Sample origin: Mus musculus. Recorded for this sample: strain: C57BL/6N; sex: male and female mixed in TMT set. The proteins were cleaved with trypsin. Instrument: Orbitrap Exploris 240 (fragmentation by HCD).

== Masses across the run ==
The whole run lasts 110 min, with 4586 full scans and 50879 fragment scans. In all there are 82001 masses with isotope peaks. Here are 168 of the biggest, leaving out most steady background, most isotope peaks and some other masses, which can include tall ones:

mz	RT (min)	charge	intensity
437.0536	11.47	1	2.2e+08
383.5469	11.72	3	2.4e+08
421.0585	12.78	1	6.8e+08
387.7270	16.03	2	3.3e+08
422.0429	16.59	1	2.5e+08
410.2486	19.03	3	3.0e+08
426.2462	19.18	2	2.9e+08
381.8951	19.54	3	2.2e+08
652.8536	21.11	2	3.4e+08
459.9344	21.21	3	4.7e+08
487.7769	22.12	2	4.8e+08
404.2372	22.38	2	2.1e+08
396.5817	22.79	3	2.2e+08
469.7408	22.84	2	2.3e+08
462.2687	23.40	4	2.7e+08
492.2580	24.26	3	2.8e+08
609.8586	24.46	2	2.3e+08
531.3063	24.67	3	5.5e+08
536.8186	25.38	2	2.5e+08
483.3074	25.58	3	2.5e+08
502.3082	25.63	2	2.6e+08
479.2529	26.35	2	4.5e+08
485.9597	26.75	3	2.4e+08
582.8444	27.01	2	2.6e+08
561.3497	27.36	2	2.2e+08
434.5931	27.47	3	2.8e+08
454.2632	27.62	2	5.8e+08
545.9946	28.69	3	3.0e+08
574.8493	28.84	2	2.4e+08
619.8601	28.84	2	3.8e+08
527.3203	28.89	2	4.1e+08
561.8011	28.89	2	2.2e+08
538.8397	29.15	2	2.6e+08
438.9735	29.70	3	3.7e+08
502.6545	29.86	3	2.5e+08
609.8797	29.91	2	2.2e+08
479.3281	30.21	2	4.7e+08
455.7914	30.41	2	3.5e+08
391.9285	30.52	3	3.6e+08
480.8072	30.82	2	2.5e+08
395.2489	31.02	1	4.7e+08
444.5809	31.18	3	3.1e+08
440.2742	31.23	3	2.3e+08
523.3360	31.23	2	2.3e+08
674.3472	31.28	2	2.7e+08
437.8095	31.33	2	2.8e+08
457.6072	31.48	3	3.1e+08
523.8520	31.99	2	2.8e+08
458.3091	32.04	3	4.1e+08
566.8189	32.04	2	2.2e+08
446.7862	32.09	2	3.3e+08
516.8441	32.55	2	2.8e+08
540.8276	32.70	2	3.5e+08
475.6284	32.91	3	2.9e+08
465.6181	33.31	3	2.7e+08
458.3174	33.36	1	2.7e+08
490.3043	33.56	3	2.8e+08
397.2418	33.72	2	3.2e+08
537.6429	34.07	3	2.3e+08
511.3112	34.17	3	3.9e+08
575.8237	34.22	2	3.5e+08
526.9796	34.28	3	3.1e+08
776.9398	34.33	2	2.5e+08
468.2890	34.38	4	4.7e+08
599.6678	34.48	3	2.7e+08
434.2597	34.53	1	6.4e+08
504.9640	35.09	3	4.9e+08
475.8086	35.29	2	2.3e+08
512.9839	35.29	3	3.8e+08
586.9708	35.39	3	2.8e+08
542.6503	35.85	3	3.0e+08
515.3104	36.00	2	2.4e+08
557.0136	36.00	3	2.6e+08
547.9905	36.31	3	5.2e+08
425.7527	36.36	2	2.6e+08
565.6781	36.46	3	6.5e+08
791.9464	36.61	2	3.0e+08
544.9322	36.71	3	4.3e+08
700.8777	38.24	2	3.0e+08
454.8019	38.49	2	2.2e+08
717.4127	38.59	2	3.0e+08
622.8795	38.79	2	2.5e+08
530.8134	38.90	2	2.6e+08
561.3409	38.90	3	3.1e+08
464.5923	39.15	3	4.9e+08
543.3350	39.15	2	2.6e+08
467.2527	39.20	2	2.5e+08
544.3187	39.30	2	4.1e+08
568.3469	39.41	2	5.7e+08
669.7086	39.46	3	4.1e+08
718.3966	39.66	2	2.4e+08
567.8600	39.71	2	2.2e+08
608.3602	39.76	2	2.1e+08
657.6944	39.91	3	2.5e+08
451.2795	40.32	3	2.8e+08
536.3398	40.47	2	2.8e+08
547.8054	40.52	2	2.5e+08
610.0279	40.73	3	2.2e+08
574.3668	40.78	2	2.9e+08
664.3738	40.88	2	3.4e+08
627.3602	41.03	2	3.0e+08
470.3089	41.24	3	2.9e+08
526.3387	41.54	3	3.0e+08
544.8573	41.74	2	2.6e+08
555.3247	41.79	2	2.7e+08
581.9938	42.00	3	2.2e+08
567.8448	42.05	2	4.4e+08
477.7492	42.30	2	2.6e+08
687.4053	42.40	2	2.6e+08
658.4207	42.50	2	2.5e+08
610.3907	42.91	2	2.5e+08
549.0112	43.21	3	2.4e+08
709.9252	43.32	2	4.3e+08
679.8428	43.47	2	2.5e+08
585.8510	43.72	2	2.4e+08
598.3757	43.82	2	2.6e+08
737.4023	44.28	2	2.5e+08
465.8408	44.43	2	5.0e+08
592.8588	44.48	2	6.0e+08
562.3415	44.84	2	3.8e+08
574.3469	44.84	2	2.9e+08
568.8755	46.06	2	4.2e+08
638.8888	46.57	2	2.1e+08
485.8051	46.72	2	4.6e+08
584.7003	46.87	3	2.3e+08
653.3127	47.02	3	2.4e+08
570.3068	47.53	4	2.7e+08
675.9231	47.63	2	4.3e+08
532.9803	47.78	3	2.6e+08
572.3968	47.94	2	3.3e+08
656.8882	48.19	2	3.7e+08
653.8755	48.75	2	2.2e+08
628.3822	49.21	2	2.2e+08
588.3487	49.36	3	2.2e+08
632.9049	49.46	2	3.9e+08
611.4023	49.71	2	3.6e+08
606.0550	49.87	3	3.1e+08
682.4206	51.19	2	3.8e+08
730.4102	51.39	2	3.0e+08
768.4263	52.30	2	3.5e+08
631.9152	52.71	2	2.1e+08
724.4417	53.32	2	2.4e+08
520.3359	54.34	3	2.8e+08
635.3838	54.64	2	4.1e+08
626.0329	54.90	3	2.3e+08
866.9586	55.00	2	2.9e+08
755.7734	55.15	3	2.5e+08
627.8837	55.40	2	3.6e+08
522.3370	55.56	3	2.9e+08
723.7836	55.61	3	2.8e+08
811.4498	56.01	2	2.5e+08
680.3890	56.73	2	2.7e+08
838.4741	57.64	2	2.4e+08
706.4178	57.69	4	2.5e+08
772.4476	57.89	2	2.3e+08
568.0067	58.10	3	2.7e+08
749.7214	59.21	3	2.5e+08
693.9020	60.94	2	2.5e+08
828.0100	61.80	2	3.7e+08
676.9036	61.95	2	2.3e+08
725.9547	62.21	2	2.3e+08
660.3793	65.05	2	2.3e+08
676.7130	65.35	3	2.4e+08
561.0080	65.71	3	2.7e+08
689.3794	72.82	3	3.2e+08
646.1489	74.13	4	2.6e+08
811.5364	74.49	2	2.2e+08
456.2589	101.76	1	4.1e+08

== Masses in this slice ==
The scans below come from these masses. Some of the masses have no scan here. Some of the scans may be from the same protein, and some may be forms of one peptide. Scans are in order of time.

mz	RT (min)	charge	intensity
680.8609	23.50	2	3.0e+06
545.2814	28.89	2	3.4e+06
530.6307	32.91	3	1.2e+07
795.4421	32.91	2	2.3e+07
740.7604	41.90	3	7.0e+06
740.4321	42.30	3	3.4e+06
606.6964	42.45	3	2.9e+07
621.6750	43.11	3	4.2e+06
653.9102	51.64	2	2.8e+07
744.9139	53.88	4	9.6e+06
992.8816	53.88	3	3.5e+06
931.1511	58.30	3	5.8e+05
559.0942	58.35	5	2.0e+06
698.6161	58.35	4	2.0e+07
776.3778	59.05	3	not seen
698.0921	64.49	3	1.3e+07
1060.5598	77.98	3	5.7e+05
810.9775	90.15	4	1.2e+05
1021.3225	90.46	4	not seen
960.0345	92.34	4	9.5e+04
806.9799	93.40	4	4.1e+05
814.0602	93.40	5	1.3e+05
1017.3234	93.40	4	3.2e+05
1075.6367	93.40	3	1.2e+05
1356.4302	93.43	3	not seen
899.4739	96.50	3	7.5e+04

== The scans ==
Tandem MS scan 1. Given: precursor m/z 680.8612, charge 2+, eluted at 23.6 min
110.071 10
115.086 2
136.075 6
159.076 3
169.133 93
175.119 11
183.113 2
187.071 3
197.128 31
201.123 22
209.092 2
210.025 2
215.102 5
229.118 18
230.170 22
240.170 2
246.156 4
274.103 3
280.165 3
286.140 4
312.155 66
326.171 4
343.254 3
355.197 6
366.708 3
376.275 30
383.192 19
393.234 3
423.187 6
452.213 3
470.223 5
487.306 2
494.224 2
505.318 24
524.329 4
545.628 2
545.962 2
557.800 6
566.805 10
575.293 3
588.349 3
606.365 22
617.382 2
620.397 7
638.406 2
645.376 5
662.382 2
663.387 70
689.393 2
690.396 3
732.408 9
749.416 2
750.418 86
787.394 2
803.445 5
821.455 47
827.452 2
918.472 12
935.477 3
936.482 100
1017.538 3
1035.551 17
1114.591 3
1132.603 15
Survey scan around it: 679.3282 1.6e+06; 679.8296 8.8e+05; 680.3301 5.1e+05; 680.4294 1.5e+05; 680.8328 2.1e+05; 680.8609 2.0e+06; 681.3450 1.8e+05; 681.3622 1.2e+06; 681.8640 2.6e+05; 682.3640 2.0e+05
Call: VEPVDASGTEK[TMT6plex] (firm)
Identified fragments: 159.076 int AS, 169.133 int PV-28, 187.071 int DA, 197.128 int PV, 201.123 a2, 215.102 int VD, 229.118 b2, 230.170 intact tag, 274.103 int DAS, 286.140 int VDA, 312.155 int PVD, 326.171 b3, 366.708 y5-18^2, 376.275 y1, 383.192 int PVDA, 470.223 int PVDAS, 487.306 y2-18, 505.318 y2, 557.800 y9-18^2, 566.805 y9^2, 588.349 y3-18, 606.365 y3, 645.376 y4-18, 663.387 y4, 732.408 y5-18, 750.418 y5, 803.445 y6-18, 821.455 y6, 918.472 y7-18, 936.482 y7, 1017.538 y8-18, 1035.551 y8, 1114.591 y9-18, 1132.603 y9

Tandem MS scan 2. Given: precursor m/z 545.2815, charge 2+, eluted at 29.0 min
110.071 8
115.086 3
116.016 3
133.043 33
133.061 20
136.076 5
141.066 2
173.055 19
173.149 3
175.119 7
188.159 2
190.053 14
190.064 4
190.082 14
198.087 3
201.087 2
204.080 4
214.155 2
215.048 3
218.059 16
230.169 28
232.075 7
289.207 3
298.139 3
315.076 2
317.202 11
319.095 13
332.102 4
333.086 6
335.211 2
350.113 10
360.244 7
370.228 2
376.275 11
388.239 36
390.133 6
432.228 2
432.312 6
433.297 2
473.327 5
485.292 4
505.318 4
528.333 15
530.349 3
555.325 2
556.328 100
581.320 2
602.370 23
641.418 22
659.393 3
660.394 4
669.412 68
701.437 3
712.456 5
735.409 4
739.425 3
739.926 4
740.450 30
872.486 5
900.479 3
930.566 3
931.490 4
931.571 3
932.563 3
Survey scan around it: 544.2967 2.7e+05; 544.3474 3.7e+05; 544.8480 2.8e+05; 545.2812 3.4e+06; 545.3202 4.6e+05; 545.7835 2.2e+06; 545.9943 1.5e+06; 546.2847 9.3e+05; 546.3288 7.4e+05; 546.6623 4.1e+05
Call: [TMT6plex]-SAPALAC[Carbamidomethyl]GN (firm)
Identified fragments: 133.043 C(cam) immonium, 133.061 y1, 173.055 y2-17, 190.064 int C[Carbamidomethyl]G-28, 190.082 y2, 204.080 int AC[Carbamidomethyl]-28, 218.059 int C[Carbamidomethyl]G, 230.169 intact tag, 232.075 int AC[Carbamidomethyl], 289.207 a1, 317.202 b1, 332.102 y3-18, 333.086 y3-17, 350.113 y3, 360.244 a2, 370.228 b2-18, 388.239 b2, 485.292 b3, 528.333 a4, 556.328 b4, 641.418 a5, 669.412 b5, 712.456 a6, 740.450 b6, 872.486 a7, 900.479 b7

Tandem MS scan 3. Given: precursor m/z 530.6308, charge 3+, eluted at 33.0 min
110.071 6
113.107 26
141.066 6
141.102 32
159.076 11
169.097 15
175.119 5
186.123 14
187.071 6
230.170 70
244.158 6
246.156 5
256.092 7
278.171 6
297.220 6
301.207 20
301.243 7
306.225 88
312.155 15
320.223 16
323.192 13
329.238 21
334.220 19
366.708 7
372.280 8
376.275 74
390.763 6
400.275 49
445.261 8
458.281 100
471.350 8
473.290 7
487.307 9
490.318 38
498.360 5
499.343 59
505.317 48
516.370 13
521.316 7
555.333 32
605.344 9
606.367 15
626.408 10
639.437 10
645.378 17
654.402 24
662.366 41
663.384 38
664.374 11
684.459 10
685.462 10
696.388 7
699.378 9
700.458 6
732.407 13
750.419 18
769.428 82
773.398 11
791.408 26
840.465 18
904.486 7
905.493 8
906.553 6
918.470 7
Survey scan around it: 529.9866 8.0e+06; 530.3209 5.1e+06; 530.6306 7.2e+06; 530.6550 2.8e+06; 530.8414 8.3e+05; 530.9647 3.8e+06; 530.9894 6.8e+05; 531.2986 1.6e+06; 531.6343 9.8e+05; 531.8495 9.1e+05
Relative to scan 1, the neutral mass is about 229.16 Da heavier. The peaks in common include scan 1's y1, y2, y3, y4 and y5. Moved by the same mass: scan 1's b2 to 458.281, b3 to 555.333.
Call: [TMT6plex]-VEPVDASGTEK[TMT6plex] (firm)
Identified fragments: 141.066 int AS-18, 159.076 int AS, 187.071 int DA, 230.170 intact tag, 244.158 y2-18^2, 301.243 a1, 312.155 int PVD, 323.192 y4-18^2, 329.238 b1, 366.708 y5-18^2, 376.275 y1, 458.281 b2, 487.307 y2-18, 505.317 y2, 555.333 b3, 606.367 y3, 626.408 a4, 645.378 y4-18, 654.402 b4, 663.384 y4, 732.407 y5-18, 750.419 y5, 769.428 b5, 840.465 b6, 918.470 y7-18

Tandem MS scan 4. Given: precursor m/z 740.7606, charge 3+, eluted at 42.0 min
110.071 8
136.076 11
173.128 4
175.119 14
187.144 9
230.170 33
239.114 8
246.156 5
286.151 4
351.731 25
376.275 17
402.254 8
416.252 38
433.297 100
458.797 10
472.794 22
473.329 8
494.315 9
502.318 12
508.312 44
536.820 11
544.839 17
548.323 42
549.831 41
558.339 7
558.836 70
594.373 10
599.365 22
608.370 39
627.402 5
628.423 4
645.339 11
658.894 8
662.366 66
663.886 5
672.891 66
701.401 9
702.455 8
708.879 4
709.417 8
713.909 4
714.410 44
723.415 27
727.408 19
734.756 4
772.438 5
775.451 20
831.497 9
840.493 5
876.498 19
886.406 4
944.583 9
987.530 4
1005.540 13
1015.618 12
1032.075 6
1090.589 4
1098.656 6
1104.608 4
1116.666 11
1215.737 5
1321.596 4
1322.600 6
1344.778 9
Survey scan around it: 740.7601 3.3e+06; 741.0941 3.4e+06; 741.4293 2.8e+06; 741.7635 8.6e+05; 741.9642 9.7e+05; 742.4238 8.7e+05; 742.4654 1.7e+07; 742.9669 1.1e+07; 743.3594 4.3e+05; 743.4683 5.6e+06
Call: [TMT6plex]-K[TMT6plex]DEIATVETINN[Deamidated]GK[TMT6plex] (firm)
Identified fragments: 230.170 intact tag, 351.731 b2^2, 376.275 y1, 416.252 b3^2, 433.297 y2, 472.794 b4^2, 508.312 b5^2, 548.323 y3, 549.831 b6-18^2, 558.836 b6^2, 599.365 b7-18^2, 608.370 b7^2, 645.339 y4-17, 662.366 y4, 663.886 b8-18^2, 672.891 b8^2, 702.455 b2, 714.410 b9-18^2, 723.415 b9^2, 734.756 precursor-18^3, 775.451 y5, 831.497 b3, 876.498 y6, 944.583 b4, 987.530 y7-18, 1005.540 y7, 1015.618 b5, 1098.656 b6-18, 1104.608 y8, 1116.666 b6, 1215.737 b7, 1344.778 b8

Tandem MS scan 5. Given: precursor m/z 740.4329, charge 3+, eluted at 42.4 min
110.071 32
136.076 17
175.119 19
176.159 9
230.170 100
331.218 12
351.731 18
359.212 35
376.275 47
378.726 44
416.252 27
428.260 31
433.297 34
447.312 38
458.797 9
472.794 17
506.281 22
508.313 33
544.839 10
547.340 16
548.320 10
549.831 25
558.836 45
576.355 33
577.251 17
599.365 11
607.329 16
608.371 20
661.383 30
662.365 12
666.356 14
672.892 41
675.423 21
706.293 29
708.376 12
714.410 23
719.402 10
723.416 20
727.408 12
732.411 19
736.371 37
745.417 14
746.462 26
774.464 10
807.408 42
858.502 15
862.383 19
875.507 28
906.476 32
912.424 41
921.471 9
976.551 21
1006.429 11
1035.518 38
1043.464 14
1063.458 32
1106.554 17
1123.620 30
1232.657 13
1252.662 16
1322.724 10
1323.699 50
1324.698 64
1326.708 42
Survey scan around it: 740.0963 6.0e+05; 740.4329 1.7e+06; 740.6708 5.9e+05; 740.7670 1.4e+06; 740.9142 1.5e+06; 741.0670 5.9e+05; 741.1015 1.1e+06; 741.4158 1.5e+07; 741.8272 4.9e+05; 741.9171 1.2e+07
Against scan 4, the neutral mass is about 0.98 Da lighter. Shared peaks include that scan's b4^2, b5^2, b6^2, b7^2, b8^2, b9^2, y1 and y2. Moved by the same mass: scan 4's y3 to 547.340, y4 to 661.383, y5 to 774.464, y6 to 875.507.
Call: [TMT6plex]-K[TMT6plex]DEIATVETINNGK[TMT6plex] (firm)
Identified fragments: 230.170 intact tag, 351.731 b2^2, 376.275 y1, 416.252 b3^2, 433.297 y2, 472.794 b4^2, 508.313 b5^2, 547.340 y3, 549.831 b6-18^2, 558.836 b6^2, 599.365 b7-18^2, 608.371 b7^2, 661.383 y4, 672.892 b8^2, 714.410 b9-18^2, 723.416 b9^2, 774.464 y5, 875.507 y6
Likely also present: [TMT6plex]-EFTEAVEAK[TMT6plex] (2+, m/z 741.42): 447.312 y2, 506.281 b2, 576.355 y3, 607.329 b3, 675.423 y4, 736.371 b4, 746.462 y5, 807.408 b5, 906.476 b6, 976.551 y7, 1035.518 b7, 1106.554 b8, 1123.620 y8

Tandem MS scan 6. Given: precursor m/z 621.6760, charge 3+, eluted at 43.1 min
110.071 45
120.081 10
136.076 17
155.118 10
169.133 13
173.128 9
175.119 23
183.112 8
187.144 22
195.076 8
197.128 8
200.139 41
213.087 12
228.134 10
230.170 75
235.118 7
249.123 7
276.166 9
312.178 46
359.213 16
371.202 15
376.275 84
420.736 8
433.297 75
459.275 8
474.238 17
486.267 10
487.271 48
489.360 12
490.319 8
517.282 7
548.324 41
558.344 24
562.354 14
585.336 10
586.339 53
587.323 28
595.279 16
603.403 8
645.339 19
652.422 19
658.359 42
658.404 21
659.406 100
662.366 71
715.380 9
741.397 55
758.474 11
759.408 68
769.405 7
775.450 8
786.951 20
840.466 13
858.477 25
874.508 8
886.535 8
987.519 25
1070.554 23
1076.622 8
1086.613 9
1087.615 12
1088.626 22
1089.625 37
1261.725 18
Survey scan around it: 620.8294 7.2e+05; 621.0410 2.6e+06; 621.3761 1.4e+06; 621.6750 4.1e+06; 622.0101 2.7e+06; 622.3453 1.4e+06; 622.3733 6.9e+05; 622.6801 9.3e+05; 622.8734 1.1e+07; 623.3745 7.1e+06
Compared with scan 4, this peptide measures about 357.25 Da lighter. The peaks in common include scan 4's y1, y2, y3, y4 and y5. Shifted by that mass: scan 4's b3 to 474.238 (b2 here), b4 to 587.323 (b3 here), b5 to 658.359 (b4 here), b6 to 759.408 (b5 here), b7 to 858.477 (b6 here).
Call: [TMT6plex]-DEIATVETINN[Deamidated]GK[TMT6plex] (firm)
Identified fragments: 230.170 intact tag, 376.275 y1, 433.297 y2, 474.238 b2, 548.324 y3, 587.323 b3, 645.339 y4-17, 658.359 b4, 662.366 y4, 741.397 b5-18, 759.408 b5, 775.450 y5, 840.466 b6-18, 858.477 b6, 987.519 b7, 1070.554 b8-18

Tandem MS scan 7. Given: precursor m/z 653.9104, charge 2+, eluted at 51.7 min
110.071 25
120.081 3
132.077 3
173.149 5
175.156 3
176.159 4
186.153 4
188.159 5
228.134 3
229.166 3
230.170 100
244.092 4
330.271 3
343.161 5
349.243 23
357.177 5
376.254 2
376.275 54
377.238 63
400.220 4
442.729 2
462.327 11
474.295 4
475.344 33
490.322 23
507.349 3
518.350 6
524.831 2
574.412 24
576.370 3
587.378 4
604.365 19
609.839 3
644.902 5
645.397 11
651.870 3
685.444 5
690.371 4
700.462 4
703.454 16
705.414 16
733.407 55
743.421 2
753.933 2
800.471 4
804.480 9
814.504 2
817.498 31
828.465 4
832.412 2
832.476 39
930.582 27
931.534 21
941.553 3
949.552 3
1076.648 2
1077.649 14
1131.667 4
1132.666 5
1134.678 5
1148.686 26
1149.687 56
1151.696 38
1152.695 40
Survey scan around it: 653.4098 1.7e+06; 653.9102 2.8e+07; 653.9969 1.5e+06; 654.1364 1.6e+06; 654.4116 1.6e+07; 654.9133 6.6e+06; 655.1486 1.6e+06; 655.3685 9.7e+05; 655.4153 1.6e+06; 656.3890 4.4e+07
Call: [TMT6plex]-FINEVVK[TMT6plex] (firm)
Identified fragments: 120.081 F immonium, 228.134 int IN, 230.170 intact tag, 244.092 int NE, 343.161 int NEV, 349.243 a1, 357.177 int INE, 376.275 y1, 377.238 b1, 462.327 a2, 475.344 y2, 490.322 b2, 574.412 y3, 576.370 a3, 604.365 b3, 644.902 precursor-18^2, 645.397 precursor-17^2, 685.444 y4-18, 703.454 y4, 705.414 a4, 733.407 b4, 800.471 y5-17, 804.480 a5, 817.498 y5, 832.476 b5, 930.582 y6

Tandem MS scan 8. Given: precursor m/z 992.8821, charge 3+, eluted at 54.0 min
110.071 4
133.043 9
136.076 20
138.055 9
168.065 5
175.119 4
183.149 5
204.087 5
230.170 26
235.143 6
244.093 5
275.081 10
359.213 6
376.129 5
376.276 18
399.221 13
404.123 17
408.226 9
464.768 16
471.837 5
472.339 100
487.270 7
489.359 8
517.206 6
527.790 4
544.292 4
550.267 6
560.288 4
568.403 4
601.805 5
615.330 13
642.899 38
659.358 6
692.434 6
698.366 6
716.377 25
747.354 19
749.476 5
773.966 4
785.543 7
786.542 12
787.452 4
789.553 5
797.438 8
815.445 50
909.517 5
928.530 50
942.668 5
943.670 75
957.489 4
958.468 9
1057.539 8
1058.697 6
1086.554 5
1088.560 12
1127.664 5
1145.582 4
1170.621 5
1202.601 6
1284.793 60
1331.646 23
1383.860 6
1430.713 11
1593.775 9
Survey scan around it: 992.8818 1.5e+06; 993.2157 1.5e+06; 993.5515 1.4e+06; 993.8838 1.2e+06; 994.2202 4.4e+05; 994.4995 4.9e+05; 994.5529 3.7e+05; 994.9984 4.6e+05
Call: [TMT6plex]-EQGATVLC[Carbamidomethyl]GGEVYVPEDPK[TMT6plex]LK[TMT6plex] (firm)
Identified fragments: 133.043 C(cam) immonium, 136.076 Y immonium, 230.170 intact tag, 244.093 int GGE, 275.081 int C[Carbamidomethyl]GG, 359.213 b1, 376.276 y1, 404.123 int C[Carbamidomethyl]GGE, 472.339 y4^2, 487.270 b2, 489.359 y2, 544.292 b3, 568.403 int PK[TMT6plex]L, 615.330 b4, 642.899 y7^2, 692.434 y8^2, 698.366 b5-18, 716.377 b5, 773.966 y9^2, 787.452 a6, 797.438 b6-18, 815.445 b6, 928.530 b7, 943.670 y4, 1058.697 y5, 1088.560 b8, 1145.582 b9, 1202.601 b10, 1284.793 y7, 1331.646 b11, 1383.860 y8, 1430.713 b12, 1593.775 b13

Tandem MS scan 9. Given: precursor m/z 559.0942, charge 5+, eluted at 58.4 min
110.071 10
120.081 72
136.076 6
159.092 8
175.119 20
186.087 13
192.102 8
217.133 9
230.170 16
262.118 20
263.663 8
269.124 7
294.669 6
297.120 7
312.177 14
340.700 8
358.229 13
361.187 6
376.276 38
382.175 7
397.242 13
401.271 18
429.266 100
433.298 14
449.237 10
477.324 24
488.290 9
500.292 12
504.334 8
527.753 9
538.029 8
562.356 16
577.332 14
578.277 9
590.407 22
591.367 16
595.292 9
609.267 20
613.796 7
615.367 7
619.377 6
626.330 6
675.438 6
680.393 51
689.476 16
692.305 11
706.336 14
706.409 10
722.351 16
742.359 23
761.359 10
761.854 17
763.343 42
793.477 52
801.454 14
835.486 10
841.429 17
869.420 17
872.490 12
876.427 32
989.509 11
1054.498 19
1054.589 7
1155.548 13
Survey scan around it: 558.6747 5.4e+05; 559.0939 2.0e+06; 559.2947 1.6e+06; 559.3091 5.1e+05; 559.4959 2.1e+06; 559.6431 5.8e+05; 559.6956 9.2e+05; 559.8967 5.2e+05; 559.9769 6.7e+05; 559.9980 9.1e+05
Call: [TMT6plex]-AGAPPGLFNVVQGGAATGQFLC[Carbamidomethyl]HHR (firm)
Identified fragments: 110.071 H immonium, 120.081 F immonium, 175.119 y1, 186.087 int QG, 230.170 intact tag, 262.118 int FN, 312.177 y2, 358.229 b2, 361.187 int FNV, 401.271 a3, 429.266 b3, 449.237 y3, 527.753 y8^2, 578.277 y9^2, 609.267 y4, 613.796 y10^2, 626.330 int PPGLFN, 680.393 b6, 706.336 y13^2, 722.351 y5, 761.359 y14-18^2, 761.854 y14-17^2, 793.477 b7, 869.420 y6, 1054.498 y8, 1054.589 b9, 1155.548 y9

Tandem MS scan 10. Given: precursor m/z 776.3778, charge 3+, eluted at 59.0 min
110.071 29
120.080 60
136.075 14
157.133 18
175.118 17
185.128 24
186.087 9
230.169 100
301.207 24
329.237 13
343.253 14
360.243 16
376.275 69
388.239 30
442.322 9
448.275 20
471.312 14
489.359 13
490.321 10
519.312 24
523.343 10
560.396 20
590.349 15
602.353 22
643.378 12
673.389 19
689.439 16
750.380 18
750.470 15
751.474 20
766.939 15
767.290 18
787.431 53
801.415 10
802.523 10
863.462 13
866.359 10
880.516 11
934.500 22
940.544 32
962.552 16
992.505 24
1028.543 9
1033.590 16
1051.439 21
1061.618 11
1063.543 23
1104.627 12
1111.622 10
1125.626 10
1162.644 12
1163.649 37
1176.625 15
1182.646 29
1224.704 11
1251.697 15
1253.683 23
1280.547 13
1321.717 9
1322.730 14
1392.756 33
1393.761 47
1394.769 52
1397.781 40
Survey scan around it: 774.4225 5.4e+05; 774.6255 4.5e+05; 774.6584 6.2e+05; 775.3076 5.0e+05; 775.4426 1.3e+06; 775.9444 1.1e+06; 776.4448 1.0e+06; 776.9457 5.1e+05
Call: [TMT6plex]-GALMANFLTQGQVC[Carbamidomethyl]C[Carbamidomethyl]NGTR (firm)
Identified fragments: 120.080 F immonium, 175.118 y1, 230.169 intact tag, 471.312 b3, 602.353 b4, 673.389 b5, 767.290 y6, 787.431 b6, 866.359 y7, 934.500 b7, 1051.439 y9, 1280.547 y11
Likely also present: [TMT6plex]-AFAAC[Carbamidomethyl]LEAIK[TMT6plex] (2+, m/z 776.45): 376.275 y1, 448.275 b2, 489.359 y2, 519.312 b3, 560.396 y3, 590.349 b4, 689.439 y4, 750.380 b5, 802.523 y5, 863.462 b6, 962.552 y6, 992.505 b7, 1033.590 y7, 1063.543 b8, 1104.627 y8, 1176.625 b9, 1251.697 y9

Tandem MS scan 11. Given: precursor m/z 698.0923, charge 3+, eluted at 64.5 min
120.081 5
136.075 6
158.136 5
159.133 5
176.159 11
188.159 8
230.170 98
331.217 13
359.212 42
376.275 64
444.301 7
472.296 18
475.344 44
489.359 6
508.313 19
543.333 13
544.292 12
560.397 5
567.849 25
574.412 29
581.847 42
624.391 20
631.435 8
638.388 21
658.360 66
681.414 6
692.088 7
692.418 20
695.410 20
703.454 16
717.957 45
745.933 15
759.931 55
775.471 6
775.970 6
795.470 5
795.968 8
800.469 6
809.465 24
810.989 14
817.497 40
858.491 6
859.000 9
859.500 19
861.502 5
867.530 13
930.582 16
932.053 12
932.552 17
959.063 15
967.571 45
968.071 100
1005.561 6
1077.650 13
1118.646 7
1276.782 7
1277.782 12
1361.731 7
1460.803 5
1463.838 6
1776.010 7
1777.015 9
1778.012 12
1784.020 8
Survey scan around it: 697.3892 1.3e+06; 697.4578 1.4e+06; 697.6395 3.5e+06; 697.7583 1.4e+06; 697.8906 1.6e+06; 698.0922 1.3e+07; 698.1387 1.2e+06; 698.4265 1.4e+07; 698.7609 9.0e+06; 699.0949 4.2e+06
Relative to scan 7, this peptide measures about 785.45 Da heavier. The peaks in common include that scan's y1, y2, y3, y4, y5 and y6.
Call: [TMT6plex]-EIADK[TMT6plex]FINEVVK[TMT6plex] (firm)
Identified fragments: 120.081 F immonium, 230.170 intact tag, 331.217 a1, 359.212 b1, 376.275 y1, 444.301 a2, 472.296 b2, 475.344 y2, 508.313 b5^2, 543.333 b3, 574.412 y3, 581.847 b6^2, 638.388 b7^2, 658.360 b4, 692.088 precursor-18^3, 692.418 precursor-17^3, 695.410 b8^2, 703.454 y4, 717.957 y8^2, 759.931 b9^2, 775.471 y9^2, 775.970 y9^2 13C, 800.469 y5-17, 809.465 b10^2, 810.989 y10^2, 817.497 y5, 859.000 b11^2, 859.500 b11^2 13C, 867.530 y11^2, 930.582 y6, 1077.650 y7

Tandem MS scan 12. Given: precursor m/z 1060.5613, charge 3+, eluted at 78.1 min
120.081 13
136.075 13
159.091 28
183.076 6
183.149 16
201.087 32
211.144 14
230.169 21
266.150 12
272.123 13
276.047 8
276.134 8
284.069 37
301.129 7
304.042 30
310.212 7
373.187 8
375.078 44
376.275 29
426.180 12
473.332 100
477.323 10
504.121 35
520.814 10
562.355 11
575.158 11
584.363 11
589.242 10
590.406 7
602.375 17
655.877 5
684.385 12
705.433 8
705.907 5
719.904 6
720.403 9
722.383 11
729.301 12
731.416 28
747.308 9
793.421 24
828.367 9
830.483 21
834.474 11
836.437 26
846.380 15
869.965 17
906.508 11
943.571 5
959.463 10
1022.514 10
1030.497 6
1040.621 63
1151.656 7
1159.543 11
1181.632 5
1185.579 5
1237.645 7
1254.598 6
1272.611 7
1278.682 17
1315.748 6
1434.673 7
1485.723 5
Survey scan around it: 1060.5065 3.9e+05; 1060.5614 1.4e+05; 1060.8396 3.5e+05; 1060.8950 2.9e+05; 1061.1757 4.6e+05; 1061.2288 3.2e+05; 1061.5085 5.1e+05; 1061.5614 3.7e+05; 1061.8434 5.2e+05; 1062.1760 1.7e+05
Call: [TMT6plex]-REPLGVC[Carbamidomethyl]VGIGAWNYPFQIAC[Carbamidomethyl]WK[TMT6plex] (firm)
Identified fragments: 120.081 F immonium, 136.075 Y immonium, 159.091 W immonium, 230.169 intact tag, 373.187 int PFQ, 376.275 y1, 562.355 y2, 655.877 b10^2, 684.385 b11^2, 719.904 b12^2, 720.403 b12^2 13C, 722.383 y3, 793.421 y4, 869.965 b14^2, 906.508 y5, 1181.632 y7, 1278.682 y8

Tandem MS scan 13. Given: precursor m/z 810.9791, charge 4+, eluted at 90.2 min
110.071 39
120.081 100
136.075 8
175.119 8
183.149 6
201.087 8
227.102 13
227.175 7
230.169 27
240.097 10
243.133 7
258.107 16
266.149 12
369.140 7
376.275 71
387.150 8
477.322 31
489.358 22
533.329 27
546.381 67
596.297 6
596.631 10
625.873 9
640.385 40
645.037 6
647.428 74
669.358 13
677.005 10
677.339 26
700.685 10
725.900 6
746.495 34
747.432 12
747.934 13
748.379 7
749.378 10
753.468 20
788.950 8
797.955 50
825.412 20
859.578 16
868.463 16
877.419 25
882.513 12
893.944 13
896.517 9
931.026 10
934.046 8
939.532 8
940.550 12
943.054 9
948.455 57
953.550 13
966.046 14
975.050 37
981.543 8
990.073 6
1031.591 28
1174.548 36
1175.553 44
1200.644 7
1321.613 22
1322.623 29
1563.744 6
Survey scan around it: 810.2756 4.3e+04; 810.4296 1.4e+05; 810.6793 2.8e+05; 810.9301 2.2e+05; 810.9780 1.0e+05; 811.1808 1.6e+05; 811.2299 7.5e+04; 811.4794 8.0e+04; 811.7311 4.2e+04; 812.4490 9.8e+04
Call: [TMT6plex]-AM[Oxidation]IFK[TMT6plex]PSPFTPVSALLLAEIYTK[TMT6plex] (firm)
Identified fragments: 120.081 F immonium, 136.075 Y immonium, 230.169 intact tag, 376.275 y1, 477.322 y2, 533.329 b5^2, 640.385 y3, 747.432 b9^2, 747.934 b9^2 13C, 753.468 y4, 788.950 b10-18^2, 797.955 b10^2, 882.513 y5, 931.026 b13-17^2, 939.532 b13^2, 953.550 y6, 966.046 b14-18^2, 975.050 b14^2, 1031.591 b15^2

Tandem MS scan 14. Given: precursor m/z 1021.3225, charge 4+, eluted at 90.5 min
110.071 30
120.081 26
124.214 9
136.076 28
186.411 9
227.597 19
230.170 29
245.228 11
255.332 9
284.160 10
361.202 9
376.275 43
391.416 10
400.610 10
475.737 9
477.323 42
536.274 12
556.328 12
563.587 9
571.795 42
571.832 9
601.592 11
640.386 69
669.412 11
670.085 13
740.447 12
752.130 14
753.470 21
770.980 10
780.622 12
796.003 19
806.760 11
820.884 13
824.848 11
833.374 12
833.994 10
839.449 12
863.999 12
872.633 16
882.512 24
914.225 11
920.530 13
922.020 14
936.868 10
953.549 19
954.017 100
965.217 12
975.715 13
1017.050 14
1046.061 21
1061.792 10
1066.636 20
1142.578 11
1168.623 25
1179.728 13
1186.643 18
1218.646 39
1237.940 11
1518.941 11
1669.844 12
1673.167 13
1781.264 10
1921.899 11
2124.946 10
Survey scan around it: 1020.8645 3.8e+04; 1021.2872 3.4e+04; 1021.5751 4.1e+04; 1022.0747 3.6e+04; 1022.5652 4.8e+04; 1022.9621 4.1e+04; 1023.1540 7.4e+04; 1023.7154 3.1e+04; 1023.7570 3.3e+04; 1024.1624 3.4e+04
Against scan 13, the neutral mass is about 841.37 Da heavier. Shared peaks include scan 13's y1, y2, y3, y4, y5 and y6. Shifted by that mass, divided by the ion's charge: that scan's b5^2 to 954.017 (b14^2 here), b10^2 to 1218.646 (b19^2 here).
Call: [TMT6plex]-SAPALAC[Carbamidomethyl]GNAM[Oxidation]IFK[TMT6plex]PSPFTPVSALLLAEIYTK[TMT6plex] (good)
Identified fragments: 120.081 F immonium, 136.076 Y immonium, 230.170 intact tag, 284.160 int PVS, 376.275 y1, 477.323 y2, 556.328 b4, 640.386 y3, 669.412 b5, 740.447 b6, 753.470 y4, 882.512 y5, 953.549 y6, 954.017 b14^2, 1046.061 b16^2, 1066.636 y7, 1142.578 b10, 1218.646 b19^2

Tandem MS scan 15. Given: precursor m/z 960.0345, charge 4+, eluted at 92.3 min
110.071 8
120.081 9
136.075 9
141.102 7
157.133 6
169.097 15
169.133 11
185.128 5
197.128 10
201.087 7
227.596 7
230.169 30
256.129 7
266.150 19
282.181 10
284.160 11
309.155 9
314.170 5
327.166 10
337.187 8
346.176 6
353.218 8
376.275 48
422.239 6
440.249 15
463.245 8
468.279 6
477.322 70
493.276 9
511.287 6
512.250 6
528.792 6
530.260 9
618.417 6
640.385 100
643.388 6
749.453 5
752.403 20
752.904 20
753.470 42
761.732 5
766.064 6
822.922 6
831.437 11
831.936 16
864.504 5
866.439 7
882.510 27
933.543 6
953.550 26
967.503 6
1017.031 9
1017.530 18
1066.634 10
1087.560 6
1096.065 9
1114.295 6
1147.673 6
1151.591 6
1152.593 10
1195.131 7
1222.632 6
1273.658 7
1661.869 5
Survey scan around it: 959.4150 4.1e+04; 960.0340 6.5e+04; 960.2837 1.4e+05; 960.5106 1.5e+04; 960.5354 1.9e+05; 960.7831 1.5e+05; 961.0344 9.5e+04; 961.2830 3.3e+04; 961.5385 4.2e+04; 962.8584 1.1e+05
Relative to scan 14, this peptide measures about 245.15 Da lighter. Shared peaks include that scan's y1, y2, y3, y4, y5, y6 and y7. Moved by the same mass, divided by the ion's charge: scan 14's b14^2 to 831.437, b19^2 to 1096.065.
Call: SAPALAC[Carbamidomethyl]GNAMIFK[TMT6plex]PSPFTPVSALLLAEIYTK[TMT6plex] (good)
Identified fragments: 120.081 F immonium, 136.075 Y immonium, 141.102 int AP-28, 157.133 int AL-28, 169.097 int AP, 169.133 int PV-28, 185.128 int AL, 197.128 int PV, 201.087 int AE, 230.169 intact tag, 256.129 b3, 266.150 int PVS-18, 282.181 int PAL, 284.160 int PVS, 309.155 b4-18, 314.170 int LAE, 327.166 b4, 346.176 int PFT, 353.218 int APAL, 376.275 y1, 422.239 b5-18, 440.249 b5, 468.279 int PVSAL, 477.322 y2, 493.276 b6-18, 511.287 b6, 530.260 int PSPFT, 618.417 int IFK[TMT6plex], 640.385 y3, 749.453 int MIFK[TMT6plex], 753.470 y4, 822.922 b14-17^2, 831.437 b14^2, 831.936 b14^2 13C, 864.504 y5-18, 882.510 y5, 953.550 y6, 1066.634 y7, 1087.560 b19-17^2, 1096.065 b19^2, 1661.869 b14

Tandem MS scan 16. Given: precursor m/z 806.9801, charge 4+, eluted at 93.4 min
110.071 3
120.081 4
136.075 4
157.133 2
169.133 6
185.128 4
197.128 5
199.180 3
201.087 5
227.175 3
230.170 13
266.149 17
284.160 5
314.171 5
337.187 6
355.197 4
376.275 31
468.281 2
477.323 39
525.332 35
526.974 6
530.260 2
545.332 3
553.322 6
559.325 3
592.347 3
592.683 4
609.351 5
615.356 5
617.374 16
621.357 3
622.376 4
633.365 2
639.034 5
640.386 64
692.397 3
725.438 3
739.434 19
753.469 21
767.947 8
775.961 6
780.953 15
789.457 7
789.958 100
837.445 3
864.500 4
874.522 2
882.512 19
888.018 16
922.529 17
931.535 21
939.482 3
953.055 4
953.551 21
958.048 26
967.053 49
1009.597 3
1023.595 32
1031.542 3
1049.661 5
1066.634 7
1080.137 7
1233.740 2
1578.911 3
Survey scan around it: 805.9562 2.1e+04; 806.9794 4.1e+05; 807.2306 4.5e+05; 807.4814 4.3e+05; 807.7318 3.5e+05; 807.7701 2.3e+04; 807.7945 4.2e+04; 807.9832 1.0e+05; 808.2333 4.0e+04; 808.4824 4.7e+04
Relative to scan 13, this peptide measures about 16.00 Da lighter. The peaks in common include scan 13's y1, y2, y3, y4, y5 and y6. Moved by the same mass, divided by the ion's charge: scan 13's b5^2 to 525.332, b9^2 to 739.434, b10^2 to 789.958, b13^2 to 931.535, b14^2 to 967.053.
Call: [TMT6plex]-AMIFK[TMT6plex]PSPFTPVSALLLAEIYTK[TMT6plex] (firm)
Identified fragments: 120.081 F immonium, 136.075 Y immonium, 157.133 int AL-28, 169.133 int PV-28, 185.128 int AL, 197.128 int PV, 199.180 int LL-28, 201.087 int AE, 227.175 int LL, 230.170 intact tag, 266.149 int PVS-18, 284.160 int PVS, 314.171 int LAE, 355.197 int PVSA, 376.275 y1, 468.281 int PVSAL, 477.323 y2, 525.332 b5^2, 530.260 int PSPFT, 545.332 b3, 617.374 b7^2, 622.376 y3-18, 640.386 y3, 692.397 b4, 739.434 b9^2, 753.469 y4, 780.953 b10-18^2, 789.958 b10^2, 864.500 y5-18, 874.522 y14^2, 882.512 y5, 888.018 b12^2, 922.529 b13-18^2, 931.535 b13^2, 953.551 y6, 958.048 b14-18^2, 967.053 b14^2, 1023.595 b15^2, 1049.661 b5, 1066.634 y7, 1080.137 b16^2, 1233.740 b7, 1578.911 b10

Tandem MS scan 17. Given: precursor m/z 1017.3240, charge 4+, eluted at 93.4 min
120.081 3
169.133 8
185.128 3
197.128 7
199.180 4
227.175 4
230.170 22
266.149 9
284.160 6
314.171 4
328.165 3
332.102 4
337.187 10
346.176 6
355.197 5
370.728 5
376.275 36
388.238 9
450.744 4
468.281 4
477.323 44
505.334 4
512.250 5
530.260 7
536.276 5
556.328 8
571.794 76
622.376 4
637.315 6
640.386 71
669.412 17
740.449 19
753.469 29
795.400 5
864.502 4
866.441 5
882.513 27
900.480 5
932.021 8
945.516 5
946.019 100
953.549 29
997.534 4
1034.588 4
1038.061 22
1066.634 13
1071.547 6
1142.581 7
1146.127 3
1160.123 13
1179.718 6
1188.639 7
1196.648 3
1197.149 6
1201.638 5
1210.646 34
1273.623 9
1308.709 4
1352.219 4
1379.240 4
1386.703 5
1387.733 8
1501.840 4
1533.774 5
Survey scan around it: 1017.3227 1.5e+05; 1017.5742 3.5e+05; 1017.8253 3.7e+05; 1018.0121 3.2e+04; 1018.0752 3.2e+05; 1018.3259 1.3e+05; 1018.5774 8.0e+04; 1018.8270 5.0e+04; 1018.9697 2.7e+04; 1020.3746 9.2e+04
Relative to scan 15, the neutral mass is about 229.16 Da heavier. Recurring here: that scan's y1, y2, y3, y4, y5, y6 and y7. Moved by the same mass, divided by the ion's charge: that scan's b4 to 556.328, b5 to 669.412, b6 to 740.449, b14^2 to 946.019, b19^2 to 1210.646.
Call: [TMT6plex]-SAPALAC[Carbamidomethyl]GNAMIFK[TMT6plex]PSPFTPVSALLLAEIYTK[TMT6plex] (firm)
Identified fragments: 120.081 F immonium, 169.133 int PV-28, 185.128 int AL, 197.128 int PV, 199.180 int LL-28, 227.175 int LL, 230.170 intact tag, 266.149 int PVS-18, 284.160 int PVS, 314.171 int LAE, 328.165 int PFT-18, 332.102 int C[Carbamidomethyl]GN, 346.176 int PFT, 355.197 int PVSA, 376.275 y1, 388.238 b2, 468.281 int PVSAL, 477.323 y2, 505.334 int FK[TMT6plex], 530.260 int PSPFT, 556.328 b4, 622.376 y3-18, 640.386 y3, 669.412 b5, 740.449 b6, 753.469 y4, 864.502 y5-18, 882.513 y5, 900.480 b7, 946.019 b14^2, 953.549 y6, 1038.061 b16^2, 1066.634 y7, 1071.547 b9, 1142.581 b10, 1160.123 b18^2, 1179.718 y8, 1201.638 b19-18^2, 1210.646 b19^2, 1273.623 b11, 1308.709 b21^2, 1352.219 b22^2, 1379.240 b23-17^2, 1386.703 b12, 1387.733 b23^2, 1533.774 b13

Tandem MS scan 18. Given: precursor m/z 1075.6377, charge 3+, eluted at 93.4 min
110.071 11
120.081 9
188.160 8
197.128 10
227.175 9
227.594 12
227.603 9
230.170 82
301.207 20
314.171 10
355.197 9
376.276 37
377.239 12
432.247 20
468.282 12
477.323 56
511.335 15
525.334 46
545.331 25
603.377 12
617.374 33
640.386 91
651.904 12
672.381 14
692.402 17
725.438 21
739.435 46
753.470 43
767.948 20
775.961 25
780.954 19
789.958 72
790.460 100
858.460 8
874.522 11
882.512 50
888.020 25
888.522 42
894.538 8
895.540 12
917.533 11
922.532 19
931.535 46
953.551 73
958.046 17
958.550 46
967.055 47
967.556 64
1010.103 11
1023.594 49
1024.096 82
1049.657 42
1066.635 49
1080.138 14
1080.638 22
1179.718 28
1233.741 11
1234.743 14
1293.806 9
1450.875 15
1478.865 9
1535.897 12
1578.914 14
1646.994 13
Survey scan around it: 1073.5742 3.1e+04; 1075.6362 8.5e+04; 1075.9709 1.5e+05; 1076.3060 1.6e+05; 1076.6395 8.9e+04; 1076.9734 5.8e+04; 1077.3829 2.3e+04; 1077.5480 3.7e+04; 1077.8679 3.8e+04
Same neutral mass as scan 16, at another charge and at about the same time. The peaks in common include scan 16's y1, y2, y3, y4, y5, y6, y7 and y14^2.
Call: [TMT6plex]-AMIFK[TMT6plex]PSPFTPVSALLLAEIYTK[TMT6plex] (firm)
Identified fragments: 120.081 F immonium, 197.128 int PV, 227.175 int LL, 230.170 intact tag, 301.207 b1, 314.171 int LAE, 355.197 int PVSA, 376.276 y1, 377.239 y4^2, 432.247 b2, 468.282 int PVSAL, 477.323 y2, 525.334 b5^2, 545.331 b3, 617.374 b7^2, 640.386 y3, 692.402 b4, 739.435 b9^2, 753.470 y4, 780.954 b10-18^2, 789.958 b10^2, 790.460 b10^2 13C, 874.522 y14^2, 882.512 y5, 888.020 b12^2, 888.522 b12^2 13C, 922.532 b13-18^2, 931.535 b13^2, 953.551 y6, 958.046 b14-18^2, 958.550 b14-17^2, 967.055 b14^2, 967.556 b14^2 13C, 1023.594 b15^2, 1024.096 b15^2 13C, 1049.657 b5, 1066.635 y7, 1080.138 b16^2, 1080.638 b16^2 13C, 1179.718 y8, 1233.741 b7, 1234.743 b7 13C, 1450.875 y11, 1578.914 b10, 1646.994 y13

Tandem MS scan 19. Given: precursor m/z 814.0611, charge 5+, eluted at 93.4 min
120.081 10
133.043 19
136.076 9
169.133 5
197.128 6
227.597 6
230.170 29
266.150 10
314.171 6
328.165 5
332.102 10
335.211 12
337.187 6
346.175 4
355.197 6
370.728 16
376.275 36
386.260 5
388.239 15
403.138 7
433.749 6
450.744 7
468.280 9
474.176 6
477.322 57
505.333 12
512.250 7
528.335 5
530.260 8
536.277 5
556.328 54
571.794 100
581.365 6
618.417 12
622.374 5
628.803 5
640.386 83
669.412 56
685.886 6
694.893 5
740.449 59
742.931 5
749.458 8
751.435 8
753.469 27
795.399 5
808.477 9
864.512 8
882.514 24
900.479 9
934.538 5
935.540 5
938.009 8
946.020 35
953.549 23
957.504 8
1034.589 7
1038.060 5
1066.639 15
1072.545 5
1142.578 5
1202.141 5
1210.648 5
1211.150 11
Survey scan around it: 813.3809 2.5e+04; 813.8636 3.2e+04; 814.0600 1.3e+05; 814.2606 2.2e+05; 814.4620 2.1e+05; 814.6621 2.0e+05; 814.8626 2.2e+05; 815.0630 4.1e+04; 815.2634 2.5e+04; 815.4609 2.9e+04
The same neutral mass as scan 17, in a different charge state and at about the same time. Shared peaks include scan 17's b19^2, y1, y2, y3, y4, y5, y6 and y7.
Call: [TMT6plex]-SAPALAC[Carbamidomethyl]GNAMIFK[TMT6plex]PSPFTPVSALLLAEIYTK[TMT6plex] (firm)
Identified fragments: 120.081 F immonium, 133.043 C(cam) immonium, 136.076 Y immonium, 169.133 int PV-28, 197.128 int PV, 230.170 intact tag, 314.171 int LAE, 328.165 int PFT-18, 332.102 int C[Carbamidomethyl]GN, 346.175 int PFT, 355.197 int PVSA, 376.275 y1, 388.239 b2, 403.138 int AC[Carbamidomethyl]GN, 468.280 int PVSAL, 477.322 y2, 505.333 int FK[TMT6plex], 528.335 a4, 530.260 int PSPFT, 556.328 b4, 581.365 int PVSALL, 618.417 int IFK[TMT6plex], 622.374 y3-18, 640.386 y3, 669.412 b5, 740.449 b6, 749.458 int MIFK[TMT6plex], 753.469 y4, 882.514 y5, 900.479 b7, 935.540 y6-18, 946.020 b14^2, 953.549 y6, 957.504 b8, 1038.060 b16^2, 1066.639 y7, 1142.578 b10, 1202.141 b19-17^2, 1210.648 b19^2, 1211.150 b19^2 13C

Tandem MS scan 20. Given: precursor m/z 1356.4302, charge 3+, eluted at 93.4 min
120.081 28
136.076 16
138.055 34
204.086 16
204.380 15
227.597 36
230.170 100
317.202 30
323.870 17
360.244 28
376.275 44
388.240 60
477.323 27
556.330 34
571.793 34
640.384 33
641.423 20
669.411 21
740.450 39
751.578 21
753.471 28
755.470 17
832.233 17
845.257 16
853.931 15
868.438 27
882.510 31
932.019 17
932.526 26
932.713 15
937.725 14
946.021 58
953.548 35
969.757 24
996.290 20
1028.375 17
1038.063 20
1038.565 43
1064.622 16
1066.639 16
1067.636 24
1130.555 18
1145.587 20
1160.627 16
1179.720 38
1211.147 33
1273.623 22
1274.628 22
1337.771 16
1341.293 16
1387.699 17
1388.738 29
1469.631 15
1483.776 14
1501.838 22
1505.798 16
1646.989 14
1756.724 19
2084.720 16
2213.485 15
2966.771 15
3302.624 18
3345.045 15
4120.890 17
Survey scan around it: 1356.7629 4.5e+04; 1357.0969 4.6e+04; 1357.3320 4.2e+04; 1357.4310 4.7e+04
Call: [TMT6plex]-SAPALAC[Carbamidomethyl]GNAMIFK[TMT6plex]PSPFTPVSALLLAEIYTK[TMT6plex] at M+1 (firm)
Identified fragments: 120.081 F immonium, 136.076 Y immonium, 230.170 intact tag, 317.202 b1, 360.244 a2, 376.275 y1, 388.240 b2, 477.323 y2, 556.330 b4, 640.384 y3, 669.411 b5, 740.450 b6, 753.471 y4, 882.510 y5, 946.021 b14^2, 953.548 y6, 1038.063 b16^2, 1038.565 b16^2 13C, 1066.639 y7, 1067.636 y7 13C, 1179.720 y8, 1273.623 b11, 1274.628 b11 13C, 1646.989 y13

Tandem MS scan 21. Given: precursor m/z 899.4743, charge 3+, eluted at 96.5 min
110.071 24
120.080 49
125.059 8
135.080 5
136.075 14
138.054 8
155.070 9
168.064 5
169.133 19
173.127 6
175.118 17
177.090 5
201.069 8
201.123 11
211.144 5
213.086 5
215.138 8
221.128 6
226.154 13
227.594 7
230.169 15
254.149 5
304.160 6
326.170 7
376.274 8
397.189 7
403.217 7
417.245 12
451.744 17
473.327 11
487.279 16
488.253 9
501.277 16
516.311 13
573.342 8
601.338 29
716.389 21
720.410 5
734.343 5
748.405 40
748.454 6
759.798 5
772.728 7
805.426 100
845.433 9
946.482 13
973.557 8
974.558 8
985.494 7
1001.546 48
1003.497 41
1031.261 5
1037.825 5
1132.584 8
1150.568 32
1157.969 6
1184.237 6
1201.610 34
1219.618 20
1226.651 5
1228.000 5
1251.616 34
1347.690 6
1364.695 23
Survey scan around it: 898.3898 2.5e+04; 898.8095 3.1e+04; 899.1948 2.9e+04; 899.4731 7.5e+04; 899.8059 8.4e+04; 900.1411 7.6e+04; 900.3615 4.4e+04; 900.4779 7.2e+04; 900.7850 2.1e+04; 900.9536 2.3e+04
Call: [TMT6plex]-EEIFGPVMSILTFGTEAEVLER (firm)
Identified fragments: 120.080 F immonium, 173.127 int SI-28, 175.118 y1, 201.123 int SI, 215.138 int LT, 230.169 intact tag, 254.149 int GPV, 304.160 y2, 417.245 y3, 488.253 b2, 516.311 y4, 573.342 a3, 601.338 b3, 716.389 y6, 720.410 a4, 748.405 b4, 805.426 b5, 845.433 y7, 946.482 y8, 973.557 a7, 974.558 a7 13C, 985.494 y9-18, 1001.546 b7, 1003.497 y9, 1132.584 b8, 1150.568 y10, 1201.610 b9-18, 1219.618 b9, 1251.616 y11, 1364.695 y12

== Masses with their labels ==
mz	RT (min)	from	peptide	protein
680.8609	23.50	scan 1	VEPVDASGTEK[TMT6plex]	Aldh9a1
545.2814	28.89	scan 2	[TMT6plex]-SAPALAC[Carbamidomethyl]GN	Aldh9a1
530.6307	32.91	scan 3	[TMT6plex]-VEPVDASGTEK[TMT6plex]	Aldh9a1
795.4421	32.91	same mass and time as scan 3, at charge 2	[TMT6plex]-VEPVDASGTEK[TMT6plex]	Aldh9a1
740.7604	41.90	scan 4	[TMT6plex]-K[TMT6plex]DEIATVETINN[Deamidated]GK[TMT6plex]	Aldh9a1
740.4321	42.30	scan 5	[TMT6plex]-K[TMT6plex]DEIATVETINNGK[TMT6plex]	Aldh9a1
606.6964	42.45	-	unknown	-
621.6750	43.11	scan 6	[TMT6plex]-DEIATVETINN[Deamidated]GK[TMT6plex]	Aldh9a1
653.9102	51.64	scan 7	[TMT6plex]-FINEVVK[TMT6plex]	Aldh9a1
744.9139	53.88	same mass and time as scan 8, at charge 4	[TMT6plex]-EQGATVLC[Carbamidomethyl]GGEVYVPEDPK[TMT6plex]LK[TMT6plex]	Aldh9a1
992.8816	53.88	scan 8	[TMT6plex]-EQGATVLC[Carbamidomethyl]GGEVYVPEDPK[TMT6plex]LK[TMT6plex]	Aldh9a1
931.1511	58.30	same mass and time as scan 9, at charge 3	[TMT6plex]-AGAPPGLFNVVQGGAATGQFLC[Carbamidomethyl]HHR	Aldh9a1
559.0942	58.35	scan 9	[TMT6plex]-AGAPPGLFNVVQGGAATGQFLC[Carbamidomethyl]HHR	Aldh9a1
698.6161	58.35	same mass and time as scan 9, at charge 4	[TMT6plex]-AGAPPGLFNVVQGGAATGQFLC[Carbamidomethyl]HHR	Aldh9a1
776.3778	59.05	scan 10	[TMT6plex]-GALMANFLTQGQVC[Carbamidomethyl]C[Carbamidomethyl]NGTR	Aldh9a1
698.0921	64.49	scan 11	[TMT6plex]-EIADK[TMT6plex]FINEVVK[TMT6plex]	Aldh9a1
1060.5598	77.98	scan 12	[TMT6plex]-REPLGVC[Carbamidomethyl]VGIGAWNYPFQIAC[Carbamidomethyl]WK[TMT6plex]	Aldh9a1
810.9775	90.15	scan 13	[TMT6plex]-AM[Oxidation]IFK[TMT6plex]PSPFTPVSALLLAEIYTK[TMT6plex]	Aldh9a1
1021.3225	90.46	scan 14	[TMT6plex]-SAPALAC[Carbamidomethyl]GNAM[Oxidation]IFK[TMT6plex]PSPFTPVSALLLAEIYTK[TMT6plex]	Aldh9a1
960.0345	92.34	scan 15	SAPALAC[Carbamidomethyl]GNAMIFK[TMT6plex]PSPFTPVSALLLAEIYTK[TMT6plex]	Aldh9a1
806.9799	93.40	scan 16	[TMT6plex]-AMIFK[TMT6plex]PSPFTPVSALLLAEIYTK[TMT6plex]	Aldh9a1
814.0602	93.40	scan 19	[TMT6plex]-SAPALAC[Carbamidomethyl]GNAMIFK[TMT6plex]PSPFTPVSALLLAEIYTK[TMT6plex]	Aldh9a1
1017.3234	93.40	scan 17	[TMT6plex]-SAPALAC[Carbamidomethyl]GNAMIFK[TMT6plex]PSPFTPVSALLLAEIYTK[TMT6plex]	Aldh9a1
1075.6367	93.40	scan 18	[TMT6plex]-AMIFK[TMT6plex]PSPFTPVSALLLAEIYTK[TMT6plex]	Aldh9a1
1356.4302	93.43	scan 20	[TMT6plex]-SAPALAC[Carbamidomethyl]GNAMIFK[TMT6plex]PSPFTPVSALLLAEIYTK[TMT6plex] at M+1	Aldh9a1
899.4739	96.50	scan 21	[TMT6plex]-EEIFGPVMSILTFGTEAEVLER	Aldh9a1

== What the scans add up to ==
- Scans 1, 2, 3, 4, 5, 6, 7, 8, 9, 10, 11, 12, 13, 14, 15, 16, 17, 18, 19, 20 and 21: 13 peptides of 4-trimethylaminobutyraldehyde dehydrogenase (Aldh9a1, Q9JLJ2). These scans cover residues 20-30, 88-101, 144-223, 275-293, 299-310, 348-368 and 390-411 of its 494 residues.